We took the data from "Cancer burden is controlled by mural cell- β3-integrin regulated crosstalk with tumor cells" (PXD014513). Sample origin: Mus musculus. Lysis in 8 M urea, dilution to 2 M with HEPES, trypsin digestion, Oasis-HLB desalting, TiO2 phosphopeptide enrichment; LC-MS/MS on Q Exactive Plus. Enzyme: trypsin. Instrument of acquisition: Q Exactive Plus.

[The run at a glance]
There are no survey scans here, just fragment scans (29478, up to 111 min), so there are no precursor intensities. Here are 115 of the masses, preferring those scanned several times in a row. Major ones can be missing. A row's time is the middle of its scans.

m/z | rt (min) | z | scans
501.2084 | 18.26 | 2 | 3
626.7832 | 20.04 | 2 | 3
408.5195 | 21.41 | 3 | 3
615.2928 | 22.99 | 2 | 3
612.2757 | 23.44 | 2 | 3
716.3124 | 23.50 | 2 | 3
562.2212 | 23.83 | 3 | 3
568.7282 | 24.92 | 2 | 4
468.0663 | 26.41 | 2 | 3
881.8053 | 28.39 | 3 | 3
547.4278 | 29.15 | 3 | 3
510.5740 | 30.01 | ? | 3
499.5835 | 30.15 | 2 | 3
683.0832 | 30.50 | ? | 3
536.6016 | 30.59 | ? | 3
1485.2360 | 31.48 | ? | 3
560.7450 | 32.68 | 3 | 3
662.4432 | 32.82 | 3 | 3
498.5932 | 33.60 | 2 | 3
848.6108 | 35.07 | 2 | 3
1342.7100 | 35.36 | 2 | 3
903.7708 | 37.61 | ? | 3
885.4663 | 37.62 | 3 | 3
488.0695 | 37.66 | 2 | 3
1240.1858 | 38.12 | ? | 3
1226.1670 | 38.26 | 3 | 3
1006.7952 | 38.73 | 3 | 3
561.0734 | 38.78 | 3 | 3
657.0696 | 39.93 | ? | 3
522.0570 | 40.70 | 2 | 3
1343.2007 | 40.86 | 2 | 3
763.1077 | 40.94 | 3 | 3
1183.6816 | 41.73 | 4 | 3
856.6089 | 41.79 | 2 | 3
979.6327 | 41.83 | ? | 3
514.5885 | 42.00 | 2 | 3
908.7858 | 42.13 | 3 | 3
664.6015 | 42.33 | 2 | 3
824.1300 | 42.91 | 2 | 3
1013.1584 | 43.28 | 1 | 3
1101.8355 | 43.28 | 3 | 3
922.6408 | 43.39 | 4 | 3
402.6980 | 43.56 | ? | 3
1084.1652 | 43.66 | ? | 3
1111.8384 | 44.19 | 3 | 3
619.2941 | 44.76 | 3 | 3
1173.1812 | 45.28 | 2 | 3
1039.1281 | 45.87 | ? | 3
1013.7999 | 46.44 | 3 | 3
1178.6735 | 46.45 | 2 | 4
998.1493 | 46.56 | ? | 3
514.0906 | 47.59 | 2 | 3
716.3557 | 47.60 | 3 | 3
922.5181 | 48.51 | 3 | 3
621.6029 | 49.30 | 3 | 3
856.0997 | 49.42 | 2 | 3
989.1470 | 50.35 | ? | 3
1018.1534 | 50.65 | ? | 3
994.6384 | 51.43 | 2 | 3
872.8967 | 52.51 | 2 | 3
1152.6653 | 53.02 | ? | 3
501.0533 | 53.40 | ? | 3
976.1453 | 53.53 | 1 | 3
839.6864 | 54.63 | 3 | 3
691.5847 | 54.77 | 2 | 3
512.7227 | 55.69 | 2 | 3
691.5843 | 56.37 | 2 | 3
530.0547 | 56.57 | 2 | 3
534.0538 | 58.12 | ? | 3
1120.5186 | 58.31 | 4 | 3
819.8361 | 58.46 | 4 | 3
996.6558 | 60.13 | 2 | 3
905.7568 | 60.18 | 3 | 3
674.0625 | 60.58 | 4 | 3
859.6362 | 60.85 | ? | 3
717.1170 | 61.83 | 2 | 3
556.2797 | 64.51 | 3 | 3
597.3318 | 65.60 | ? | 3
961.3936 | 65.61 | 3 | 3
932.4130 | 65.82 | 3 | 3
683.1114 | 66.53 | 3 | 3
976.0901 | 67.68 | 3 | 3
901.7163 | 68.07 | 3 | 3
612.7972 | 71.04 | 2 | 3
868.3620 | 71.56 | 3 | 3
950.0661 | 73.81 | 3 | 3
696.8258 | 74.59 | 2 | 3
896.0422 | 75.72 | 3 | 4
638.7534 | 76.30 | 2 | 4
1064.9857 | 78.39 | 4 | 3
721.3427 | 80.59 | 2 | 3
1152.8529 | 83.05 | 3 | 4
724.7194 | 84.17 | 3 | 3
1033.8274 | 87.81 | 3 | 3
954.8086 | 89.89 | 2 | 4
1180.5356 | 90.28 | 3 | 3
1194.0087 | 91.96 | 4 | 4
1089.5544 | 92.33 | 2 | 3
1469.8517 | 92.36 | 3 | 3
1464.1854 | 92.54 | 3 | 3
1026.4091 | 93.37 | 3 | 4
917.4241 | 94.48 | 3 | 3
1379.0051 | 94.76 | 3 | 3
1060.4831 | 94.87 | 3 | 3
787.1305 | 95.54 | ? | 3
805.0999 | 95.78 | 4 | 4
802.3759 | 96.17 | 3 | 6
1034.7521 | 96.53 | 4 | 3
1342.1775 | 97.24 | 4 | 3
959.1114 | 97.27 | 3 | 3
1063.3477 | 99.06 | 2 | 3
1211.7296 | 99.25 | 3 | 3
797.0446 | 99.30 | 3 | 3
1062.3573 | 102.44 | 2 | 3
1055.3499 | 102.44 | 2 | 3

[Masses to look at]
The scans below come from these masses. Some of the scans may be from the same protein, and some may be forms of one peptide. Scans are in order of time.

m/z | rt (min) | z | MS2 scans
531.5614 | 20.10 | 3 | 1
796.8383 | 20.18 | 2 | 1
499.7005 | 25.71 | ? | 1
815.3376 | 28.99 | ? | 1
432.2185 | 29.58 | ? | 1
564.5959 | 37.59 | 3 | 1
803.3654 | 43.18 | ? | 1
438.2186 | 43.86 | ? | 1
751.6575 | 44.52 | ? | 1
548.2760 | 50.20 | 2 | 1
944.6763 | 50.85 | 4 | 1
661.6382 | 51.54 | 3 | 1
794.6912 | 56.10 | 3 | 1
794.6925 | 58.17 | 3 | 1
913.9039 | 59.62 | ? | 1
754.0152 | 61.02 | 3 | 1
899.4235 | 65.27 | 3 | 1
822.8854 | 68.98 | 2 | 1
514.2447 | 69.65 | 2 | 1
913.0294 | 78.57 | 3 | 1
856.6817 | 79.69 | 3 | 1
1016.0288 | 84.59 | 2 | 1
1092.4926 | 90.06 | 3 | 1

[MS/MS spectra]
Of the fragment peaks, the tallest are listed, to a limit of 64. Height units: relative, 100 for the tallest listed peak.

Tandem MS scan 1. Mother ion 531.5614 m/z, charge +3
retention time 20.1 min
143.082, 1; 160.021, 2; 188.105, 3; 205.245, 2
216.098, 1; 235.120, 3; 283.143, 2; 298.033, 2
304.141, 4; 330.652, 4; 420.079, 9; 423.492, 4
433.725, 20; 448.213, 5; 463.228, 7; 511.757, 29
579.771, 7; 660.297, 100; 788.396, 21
Best candidate: NTSTS[Phospho]PHKPDEGSR (confidence 0.45); NTS[Phospho]TSPHKPDEGSR (confidence 0.35); NTST[Phospho]SPHKPDEGSR (confidence 0.10)
These differ only in where the modification sits.
Annotated peaks, assuming the first:
ion	m/z
y4	448.213
y6	660.297
y6++	330.652
y7	788.396
y8++	463.228
y9++	511.757
b2	216.098
a2	188.105
int PH	235.120

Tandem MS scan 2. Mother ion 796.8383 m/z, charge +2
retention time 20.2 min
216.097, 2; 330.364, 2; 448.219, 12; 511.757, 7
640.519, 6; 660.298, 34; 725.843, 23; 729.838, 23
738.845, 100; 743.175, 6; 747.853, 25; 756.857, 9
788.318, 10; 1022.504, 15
Best candidate: NTSTS[Phospho]PHKPDEGSR (confidence 0.65); NTS[Phospho]TSPHKPDEGSR (confidence 0.15); NTST[Phospho]SPHKPDEGSR (confidence 0.05); something else (confidence 0.15)
These differ only in where the modification sits.
Annotated peaks, assuming the first:
ion	m/z
y4	448.219
y6	660.298
y9	1022.504
y9++	511.757
b2	216.097
parent-H3PO4++	747.853
parent-NH3++	788.318

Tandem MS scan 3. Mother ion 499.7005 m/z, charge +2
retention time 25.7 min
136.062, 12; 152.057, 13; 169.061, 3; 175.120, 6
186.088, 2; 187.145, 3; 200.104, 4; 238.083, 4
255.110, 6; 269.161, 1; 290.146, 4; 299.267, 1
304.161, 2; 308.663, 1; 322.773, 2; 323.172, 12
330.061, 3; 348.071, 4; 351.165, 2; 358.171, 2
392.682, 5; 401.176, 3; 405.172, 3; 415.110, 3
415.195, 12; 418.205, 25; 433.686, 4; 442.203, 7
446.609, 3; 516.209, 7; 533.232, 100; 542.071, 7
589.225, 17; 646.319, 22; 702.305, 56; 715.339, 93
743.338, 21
Best candidate: ANS[Phospho]LDNER (confidence 0.99)
Annotated peaks:
ion	m/z
y1	175.120
y2	304.161
y3	418.205
y4	533.232
y5	646.319
b2	186.088
y3-NH3	401.176
y4-NH3	516.209
y6-H3PO4	715.339
y6-H3PO4++	358.171
y7-H3PO4++	415.195
b2-NH3	169.061
b3-H3PO4	255.110

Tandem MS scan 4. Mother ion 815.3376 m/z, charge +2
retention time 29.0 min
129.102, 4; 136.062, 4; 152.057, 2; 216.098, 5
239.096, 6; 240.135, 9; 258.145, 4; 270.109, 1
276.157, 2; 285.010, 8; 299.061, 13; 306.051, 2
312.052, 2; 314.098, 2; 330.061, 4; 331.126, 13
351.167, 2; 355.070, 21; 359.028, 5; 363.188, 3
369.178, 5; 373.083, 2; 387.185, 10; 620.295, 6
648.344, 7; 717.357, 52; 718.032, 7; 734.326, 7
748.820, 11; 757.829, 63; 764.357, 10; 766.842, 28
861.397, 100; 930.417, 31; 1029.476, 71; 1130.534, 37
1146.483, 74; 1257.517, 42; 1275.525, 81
Best candidate: SQDATVS[Phospho]PGSEQSEK (confidence 0.99)
Annotated peaks:
ion	m/z
y2	276.157
y3	363.188
y5	620.295
y8	861.397
b2	216.098
b3	331.126
y1-H2O	129.102
y2-H2O	258.145
y9-H3PO4	930.417
y10-H3PO4	1029.476
y11-H3PO4	1130.534
b3-NH3	314.098
int DATV	387.185

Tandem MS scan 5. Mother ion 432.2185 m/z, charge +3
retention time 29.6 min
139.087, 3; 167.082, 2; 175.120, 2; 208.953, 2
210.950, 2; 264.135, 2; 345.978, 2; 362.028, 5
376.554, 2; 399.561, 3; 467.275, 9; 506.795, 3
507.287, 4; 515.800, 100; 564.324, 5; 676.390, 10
Best candidate: S[Phospho]PPTRPIPGHR (confidence 0.99)
Annotated peaks:
ion	m/z
y1	175.120
y6	676.390
y8++	467.275
y9++	515.800
y10++	564.324
y10+++	376.554
y9-H2O++	506.795
y9-NH3++	507.287
b2-H3PO4	167.082
b3-H3PO4	264.135
parent-H3PO4+++	399.561

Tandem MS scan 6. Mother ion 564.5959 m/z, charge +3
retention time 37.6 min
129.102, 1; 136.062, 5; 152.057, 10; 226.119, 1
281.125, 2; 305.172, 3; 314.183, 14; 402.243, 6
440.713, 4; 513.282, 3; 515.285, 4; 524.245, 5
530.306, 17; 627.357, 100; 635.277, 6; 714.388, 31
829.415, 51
Best candidate: S[Phospho]PNKDIQDSPQNLR (confidence 0.99)
Annotated peaks:
ion	m/z
y3	402.243
y4	530.306
y5	627.357
y5++	314.183
y6	714.388
y7	829.415
y4-NH3	513.282
b3-H3PO4	281.125
b5-H3PO4	524.245
b8-H3PO4++	440.713
int PQ	226.119

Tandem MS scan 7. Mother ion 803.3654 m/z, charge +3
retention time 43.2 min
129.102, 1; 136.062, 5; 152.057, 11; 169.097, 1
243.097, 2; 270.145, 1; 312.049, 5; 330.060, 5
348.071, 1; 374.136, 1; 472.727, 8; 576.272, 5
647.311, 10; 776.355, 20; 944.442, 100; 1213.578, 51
Best candidate: [Acetyl]-AEMKS[Phospho]PTKAEPATPAEAAQSDR (confidence 0.80); [Acetyl]-AEMKSPT[Phospho]KAEPATPAEAAQSDR (confidence 0.10)
These differ only in where the modification sits.
Annotated peaks, assuming the first:
ion	m/z
y5	576.272
y6	647.311
y7	776.355
y9	944.442
y9++	472.727
y12	1213.578
b2	243.097
b3	374.136
int PA	169.097
int PAT	270.145

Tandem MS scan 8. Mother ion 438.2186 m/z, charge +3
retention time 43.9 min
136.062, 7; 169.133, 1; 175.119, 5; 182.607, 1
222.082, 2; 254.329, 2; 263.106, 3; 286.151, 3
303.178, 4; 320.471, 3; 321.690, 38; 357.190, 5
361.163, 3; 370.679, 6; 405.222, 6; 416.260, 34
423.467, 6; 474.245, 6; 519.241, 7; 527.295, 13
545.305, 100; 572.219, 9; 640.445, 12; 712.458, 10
Best candidate: GPIHS[Phospho]PVELQR (confidence 0.99)
Annotated peaks:
ion	m/z
y1	175.119
y2	303.178
y3	416.260
y4	545.305
b4	405.222
b5	572.219
y2-NH3	286.151
y4-H2O	527.295
b5-H3PO4	474.245

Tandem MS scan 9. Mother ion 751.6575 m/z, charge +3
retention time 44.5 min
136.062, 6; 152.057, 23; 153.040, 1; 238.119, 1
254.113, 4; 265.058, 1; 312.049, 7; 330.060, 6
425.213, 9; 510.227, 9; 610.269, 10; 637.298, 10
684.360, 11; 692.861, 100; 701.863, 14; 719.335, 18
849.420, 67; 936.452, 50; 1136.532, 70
Best candidate: S[Phospho]PSANENSLHAESPGFSQASR (confidence 0.70); SPS[Phospho]ANENSLHAESPGFSQASR (confidence 0.10); SPSANENS[Phospho]LHAESPGFSQASR (confidence 0.05)
These differ only in where the modification sits.
Annotated peaks, assuming the first:
ion	m/z
y8	849.420
y8++	425.213
y9	936.452
y11	1136.532
y12++	637.298
b2	265.058
b3-H3PO4	254.113
b10-H3PO4++	510.227
b12-H3PO4++	610.269

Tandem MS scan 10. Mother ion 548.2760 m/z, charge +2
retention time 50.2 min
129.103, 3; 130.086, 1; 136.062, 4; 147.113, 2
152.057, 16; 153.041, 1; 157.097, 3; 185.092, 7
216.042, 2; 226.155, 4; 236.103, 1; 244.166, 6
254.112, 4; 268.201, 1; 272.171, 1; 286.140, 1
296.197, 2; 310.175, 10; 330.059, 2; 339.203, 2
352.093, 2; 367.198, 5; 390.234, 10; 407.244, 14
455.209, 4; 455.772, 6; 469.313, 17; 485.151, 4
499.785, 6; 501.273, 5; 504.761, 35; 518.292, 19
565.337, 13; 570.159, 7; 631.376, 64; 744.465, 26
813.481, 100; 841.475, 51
Best candidate: SPS[Phospho]LLQSGVK (confidence 0.99)
Annotated peaks:
ion	m/z
y1	147.113
y4	390.234
y5	518.292
y6	631.376
y7	744.465
y9++	504.761
b2	185.092
b3	352.093
y1-H2O	129.103
y1-NH3	130.086
y8-H3PO4	813.481
y8-H3PO4++	407.244
y9-H3PO4++	455.772
b3-H3PO4	254.112
b4-H3PO4	367.198
a2	157.097

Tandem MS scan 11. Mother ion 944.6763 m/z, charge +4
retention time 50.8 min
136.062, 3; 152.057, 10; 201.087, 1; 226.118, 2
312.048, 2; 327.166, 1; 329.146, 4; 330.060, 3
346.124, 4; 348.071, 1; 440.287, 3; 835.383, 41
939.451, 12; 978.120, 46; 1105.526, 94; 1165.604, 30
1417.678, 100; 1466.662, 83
Best candidate: AGAEASEEVPQTSLSSARPGT[Phospho]PSDHQPQEATQFER (confidence 0.15); AGAEASEEVPQTSLS[Phospho]SARPGTPSDHQPQEATQFER (confidence 0.10); AGAEASEEVPQTS[Phospho]LSSARPGTPSDHQPQEATQFER (confidence 0.10); AGAEASEEVPQTSLSS[Phospho]ARPGTPSDHQPQEATQFER (confidence 0.10); something else (confidence 0.55)
These differ only in where the modification sits.
Annotated peaks, assuming the first:
ion	m/z
y3++	226.118
y9	1105.526
y14++	835.383
y26++	1466.662
y26+++	978.120
b4	329.146
y26-H3PO4++	1417.678
int AE	201.087
int PQT	327.166
int SEE	346.124

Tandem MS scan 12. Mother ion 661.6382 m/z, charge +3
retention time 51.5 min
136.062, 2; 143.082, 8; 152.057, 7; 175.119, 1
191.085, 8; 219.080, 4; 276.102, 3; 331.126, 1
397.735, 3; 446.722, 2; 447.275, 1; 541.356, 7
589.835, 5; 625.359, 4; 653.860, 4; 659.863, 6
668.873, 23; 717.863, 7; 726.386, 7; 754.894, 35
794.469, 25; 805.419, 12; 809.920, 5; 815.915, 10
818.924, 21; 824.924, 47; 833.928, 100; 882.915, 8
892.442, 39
Best candidate: SMGTGDSAGVEVPSS[Phospho]PLRR (confidence 0.80); SMGTGDSAGVEVPS[Phospho]SPLRR (confidence 0.15)
These differ only in where the modification sits.
Annotated peaks, assuming the first:
ion	m/z
y1	175.119
y4	541.356
y7	892.442
y7++	446.722
y13++	717.863
y17++	882.915
b2	219.080
b3	276.102
y7-H3PO4	794.469
y7-H3PO4++	397.735
y8-H3PO4++	447.275
y11-H3PO4++	589.835
y12-H3PO4++	625.359
y13-H3PO4++	668.873
y14-H3PO4++	726.386
y15-H3PO4++	754.894
y16-H3PO4++	805.419
y17-H3PO4++	833.928
a2	191.085
int GTGD	331.126

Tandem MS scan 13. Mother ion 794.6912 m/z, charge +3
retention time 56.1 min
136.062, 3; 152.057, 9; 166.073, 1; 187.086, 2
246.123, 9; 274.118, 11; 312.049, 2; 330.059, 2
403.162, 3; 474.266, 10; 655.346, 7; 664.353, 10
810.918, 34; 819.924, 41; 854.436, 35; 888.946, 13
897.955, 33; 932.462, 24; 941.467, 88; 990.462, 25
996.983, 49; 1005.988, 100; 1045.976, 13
Best candidate: SWESSSPVDRPELEAAS[Phospho]PTTR (confidence 0.50); SWESSS[Phospho]PVDRPELEAASPTTR (confidence 0.40)
These differ only in where the modification sits.
Annotated peaks, assuming the first:
ion	m/z
y4	474.266
y18++	990.462
b2	274.118
b3	403.162
y12-H3PO4++	655.346
y15-H3PO4++	810.918
y16-H3PO4++	854.436
y17-H3PO4++	897.955
y18-H3PO4++	941.467
y19-H3PO4++	1005.988
y19-H2O++	1045.976
a2	246.123

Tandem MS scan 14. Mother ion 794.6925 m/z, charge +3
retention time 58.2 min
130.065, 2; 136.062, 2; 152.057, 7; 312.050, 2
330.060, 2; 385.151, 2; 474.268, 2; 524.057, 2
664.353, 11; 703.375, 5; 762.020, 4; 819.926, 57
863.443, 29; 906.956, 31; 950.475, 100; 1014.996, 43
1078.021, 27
Best candidate: S[Phospho]WESSSPVDRPELEAASPTTR (confidence 0.90)
Annotated peaks:
ion	m/z
y4	474.268
y7	703.375
y12++	664.353
y15++	819.926
y16++	863.443
y17++	906.956
y18++	950.475
y19++	1014.996
b3-H3PO4	385.151

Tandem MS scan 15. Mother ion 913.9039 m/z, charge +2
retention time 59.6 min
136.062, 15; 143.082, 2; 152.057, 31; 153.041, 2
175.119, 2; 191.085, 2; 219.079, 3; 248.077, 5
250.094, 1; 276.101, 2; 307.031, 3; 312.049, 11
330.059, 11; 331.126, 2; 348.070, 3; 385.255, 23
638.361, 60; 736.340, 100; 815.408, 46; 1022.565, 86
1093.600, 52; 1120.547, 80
Best candidate: SMGTGDSAGVEVPSS[Phospho]PLR (confidence 0.80); SMGTGDSAGVEVPS[Phospho]SPLR (confidence 0.10)
These differ only in where the modification sits.
Annotated peaks, assuming the first:
ion	m/z
y1	175.119
y3	385.255
y6	736.340
y10	1120.547
b2	219.079
b3	276.101
y6-H3PO4	638.361
y10-H3PO4	1022.565
y11-H3PO4	1093.600
a2	191.085
int GTGD	331.126

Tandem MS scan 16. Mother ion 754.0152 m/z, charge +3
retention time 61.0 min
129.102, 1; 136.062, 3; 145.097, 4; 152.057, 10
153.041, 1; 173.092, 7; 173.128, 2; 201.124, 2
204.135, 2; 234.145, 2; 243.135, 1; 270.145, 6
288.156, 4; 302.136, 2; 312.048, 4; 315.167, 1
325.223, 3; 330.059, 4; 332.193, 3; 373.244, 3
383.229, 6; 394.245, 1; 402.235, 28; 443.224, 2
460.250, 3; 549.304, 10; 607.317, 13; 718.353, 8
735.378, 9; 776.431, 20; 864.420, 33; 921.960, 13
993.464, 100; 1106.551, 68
Best candidate: TAEPVKS[Phospho]PTS[Phospho]PTQNLFPASK (confidence 0.65); TAEPVKSPT[Phospho]S[Phospho]PTQNLFPASK (confidence 0.05); TAEPVKS[Phospho]PT[Phospho]SPTQNLFPASK (confidence 0.05); something else (confidence 0.25)
These differ only in where the modification sits.
Annotated peaks, assuming the first:
ion	m/z
y2	234.145
y4	402.235
y5	549.304
y7	776.431
b2	173.092
b3	302.136
y1-H2O	129.102
y3-NH3	288.156
a2	145.097
int PVK	325.223
Likely co-fragmented peptide: ISSLLEEQFQQGK/2 at m/z 753.89, with b2 201.124, y2 204.135, y3 332.193, y4 460.250, y5 607.317, y6 735.378, y7 864.420, y8 993.464, y9 1106.551

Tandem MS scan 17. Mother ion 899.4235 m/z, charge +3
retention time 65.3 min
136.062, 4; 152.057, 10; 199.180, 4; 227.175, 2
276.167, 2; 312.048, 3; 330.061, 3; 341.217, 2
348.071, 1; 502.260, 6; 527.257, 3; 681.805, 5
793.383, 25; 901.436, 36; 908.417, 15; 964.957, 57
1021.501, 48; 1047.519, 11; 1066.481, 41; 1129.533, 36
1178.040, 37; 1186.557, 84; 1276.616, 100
Best candidate: LINSELGS[Phospho]PSRADPLSADYQPETR (confidence 0.65); LINSELGSPS[Phospho]RADPLSADYQPETR (confidence 0.25)
These differ only in where the modification sits.
Annotated peaks, assuming the first:
ion	m/z
y2	276.167
y4	502.260
y6	793.383
y7	908.417
y9	1066.481
y11	1276.616
b2	227.175
b3	341.217
y18-H3PO4++	964.957
y19-H3PO4++	1021.501
y21-H3PO4++	1129.533
y22-H3PO4++	1186.557
a2	199.180
int PSRAD	527.257

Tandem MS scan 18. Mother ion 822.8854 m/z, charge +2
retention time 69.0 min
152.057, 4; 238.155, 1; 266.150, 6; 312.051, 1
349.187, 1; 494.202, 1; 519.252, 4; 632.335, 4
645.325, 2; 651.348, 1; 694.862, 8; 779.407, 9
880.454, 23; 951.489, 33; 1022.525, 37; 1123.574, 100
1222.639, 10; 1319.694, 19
Best candidate: ASS[Phospho]PVTAATFITENR (confidence 0.95)
Annotated peaks:
ion	m/z
y4	519.252
y5	632.335
y6	779.407
y7	880.454
y8	951.489
y9	1022.525
y10	1123.574
y11	1222.639
y12	1319.694
y12-H2O++	651.348
y13-H3PO4++	694.862

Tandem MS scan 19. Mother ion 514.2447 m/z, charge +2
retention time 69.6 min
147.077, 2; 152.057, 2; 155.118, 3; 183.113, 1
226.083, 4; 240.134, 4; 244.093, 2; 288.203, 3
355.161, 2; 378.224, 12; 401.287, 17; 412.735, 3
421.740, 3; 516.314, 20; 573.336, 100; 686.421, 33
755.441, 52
Best candidate: SSS[Phospho]LGDLLR (confidence 0.98)
Annotated peaks:
ion	m/z
y2	288.203
y3	401.287
y4	516.314
y5	573.336
y6	686.421
y7-H3PO4	755.441
y7-H3PO4++	378.224
y8-H3PO4++	421.740
b3-H3PO4	244.093
a2	147.077

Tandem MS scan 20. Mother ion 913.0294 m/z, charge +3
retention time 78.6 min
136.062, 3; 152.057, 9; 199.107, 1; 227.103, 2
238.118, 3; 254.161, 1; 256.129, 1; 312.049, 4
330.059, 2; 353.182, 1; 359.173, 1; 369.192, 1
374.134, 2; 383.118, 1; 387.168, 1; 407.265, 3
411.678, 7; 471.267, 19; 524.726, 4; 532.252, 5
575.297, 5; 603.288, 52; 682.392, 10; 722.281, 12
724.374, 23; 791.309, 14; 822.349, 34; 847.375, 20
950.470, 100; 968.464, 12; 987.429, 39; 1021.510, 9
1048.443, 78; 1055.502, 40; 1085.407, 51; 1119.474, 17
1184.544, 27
Best candidate: unknown

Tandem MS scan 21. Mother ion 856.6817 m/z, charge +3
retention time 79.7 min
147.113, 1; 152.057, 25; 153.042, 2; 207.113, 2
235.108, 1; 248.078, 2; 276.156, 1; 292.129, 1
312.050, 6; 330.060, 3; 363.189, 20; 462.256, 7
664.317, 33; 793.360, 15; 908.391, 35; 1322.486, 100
Best candidate: ATGGLC[Carbamidomethyl]LLGAYADS[Phospho]DDDESDVSEK (confidence 0.75); AT[Phospho]GGLC[Carbamidomethyl]LLGAYADSDDDESDVSEK (confidence 0.10); something else (confidence 0.15)
These differ only in where the modification sits.
Annotated peaks, assuming the first:
ion	m/z
y1	147.113
y2	276.156
y3	363.189
y4	462.256
y6	664.317
y7	793.360
y8	908.391
y12-H3PO4	1322.486
int AY-CO	207.113
int AY	235.108
int GAY	292.129

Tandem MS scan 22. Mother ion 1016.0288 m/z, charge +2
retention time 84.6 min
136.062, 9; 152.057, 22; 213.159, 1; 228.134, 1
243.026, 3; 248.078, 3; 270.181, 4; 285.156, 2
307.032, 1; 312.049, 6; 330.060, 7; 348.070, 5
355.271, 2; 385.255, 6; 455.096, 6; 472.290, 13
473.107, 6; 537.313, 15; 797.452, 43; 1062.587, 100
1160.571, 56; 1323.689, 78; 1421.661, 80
Best candidate: LVGLNLSSSPVS[Phospho]PVESPLR (confidence 0.90)
Annotated peaks:
ion	m/z
y3	385.255
y4	472.290
y7	797.452
y10	1160.571
y13	1421.661
b2	213.159
b3	270.181
y10-H3PO4	1062.587
y13-H3PO4	1323.689
int LN	228.134
int GLN	285.156

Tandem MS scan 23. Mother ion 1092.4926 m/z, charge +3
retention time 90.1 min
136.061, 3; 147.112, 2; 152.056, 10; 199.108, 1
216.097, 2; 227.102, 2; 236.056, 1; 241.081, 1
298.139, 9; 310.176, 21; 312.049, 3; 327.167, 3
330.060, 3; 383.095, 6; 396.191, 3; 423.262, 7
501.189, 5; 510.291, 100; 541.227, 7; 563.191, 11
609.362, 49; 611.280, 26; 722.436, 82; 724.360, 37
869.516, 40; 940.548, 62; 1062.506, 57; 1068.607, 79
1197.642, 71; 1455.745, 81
Best candidate: SQS[Phospho]PTQLQDSPEAGGEQEEEQAFLVSLYK (confidence 0.90)
Annotated peaks:
ion	m/z
y1	147.112
y2	310.176
y3	423.262
y4	510.291
y5	609.362
y6	722.436
y7	869.516
y8	940.548
y9	1068.607
y10	1197.642
y12	1455.745
y19++	1062.506
b2	216.097
b3	383.095
b5-H2O	563.191
b6-H3PO4	611.280
b7-H3PO4	724.360
int PT	199.108
int PE	227.102
int PEA	298.139
int PTQ	327.167
int PEAGGE	541.227

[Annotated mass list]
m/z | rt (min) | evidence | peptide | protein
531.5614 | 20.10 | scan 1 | NTSTS[Phospho]PHKPDEGSR (site uncertain) | Sox6
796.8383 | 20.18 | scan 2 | NTSTS[Phospho]PHKPDEGSR (site uncertain) | Sox6
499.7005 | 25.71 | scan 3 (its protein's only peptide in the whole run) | ANS[Phospho]LDNER | Pacs2 (rests on one peptide)
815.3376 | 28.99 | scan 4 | SQDATVS[Phospho]PGSEQSEK | Zc3hc1
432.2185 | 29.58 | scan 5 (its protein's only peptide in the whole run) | S[Phospho]PPTRPIPGHR | Spry1 (rests on one peptide)
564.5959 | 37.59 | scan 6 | S[Phospho]PNKDIQDSPQNLR | Arid5a
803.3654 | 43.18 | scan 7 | [Acetyl]-AEMKS[Phospho]PTKAEPATPAEAAQSDR (site uncertain) | Mybbp1a
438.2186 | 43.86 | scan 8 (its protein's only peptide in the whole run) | GPIHS[Phospho]PVELQR | Nfil3 (rests on one peptide)
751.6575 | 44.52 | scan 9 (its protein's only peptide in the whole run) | S[Phospho]PSANENSLHAESPGFSQASR (site uncertain) | Fchsd2 (rests on one peptide)
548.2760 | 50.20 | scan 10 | SPS[Phospho]LLQSGVK | Mybbp1a
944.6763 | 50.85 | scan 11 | AGAEASEEVPQTSLSSARPGT[Phospho]PSDHQPQEATQFER (only a guess) | Gigyf2, if the peptide is right
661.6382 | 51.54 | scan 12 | SMGTGDSAGVEVPSS[Phospho]PLRR (site uncertain) | Zc3hc1
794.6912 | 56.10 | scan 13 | SWESSSPVDRPELEAAS[Phospho]PTTR (site uncertain) | Zc3hc1
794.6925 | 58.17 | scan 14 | S[Phospho]WESSSPVDRPELEAASPTTR | Zc3hc1
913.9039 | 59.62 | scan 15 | SMGTGDSAGVEVPSS[Phospho]PLR (site uncertain) | Zc3hc1
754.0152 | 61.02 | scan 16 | TAEPVKS[Phospho]PTS[Phospho]PTQNLFPASK (uncertain) | Sox6, if the peptide is right
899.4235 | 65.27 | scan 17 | LINSELGS[Phospho]PSRADPLSADYQPETR (site uncertain) | Hgsnat
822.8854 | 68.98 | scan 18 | ASS[Phospho]PVTAATFITENR | Anln
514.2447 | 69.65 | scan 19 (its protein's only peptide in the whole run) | SSS[Phospho]LGDLLR | Plekho2 (rests on one peptide)
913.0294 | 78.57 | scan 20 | unlabelled | -
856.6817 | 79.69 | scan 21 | ATGGLC[Carbamidomethyl]LLGAYADS[Phospho]DDDESDVSEK (site uncertain) | Fnbp4
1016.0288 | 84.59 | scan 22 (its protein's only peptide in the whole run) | LVGLNLSSSPVS[Phospho]PVESPLR | Spice1 (rests on one peptide)
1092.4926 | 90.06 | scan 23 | SQS[Phospho]PTQLQDSPEAGGEQEEEQAFLVSLYK | Arid5a

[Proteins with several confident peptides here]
- Scans 4, 12, 13, 14 and 15: 4 peptides of Zinc finger C3HC-type protein 1 (Zc3hc1, Q80YV2). These scans cover residues 328-342, 353-373 and 380-398 of its 501 residues.
- Scans 6 and 23: 2 peptides of AT-rich interactive domain-containing protein 5A (Arid5a, Q3U108). These scans cover residues 34-62 and 283-296 of its 590 residues.
- Scans 7 and 10: 2 peptides of Myb-binding protein 1A (Mybbp1a, Q7TPV4). These scans cover residues 2-23 and 1323-1332 of its 1344 residues.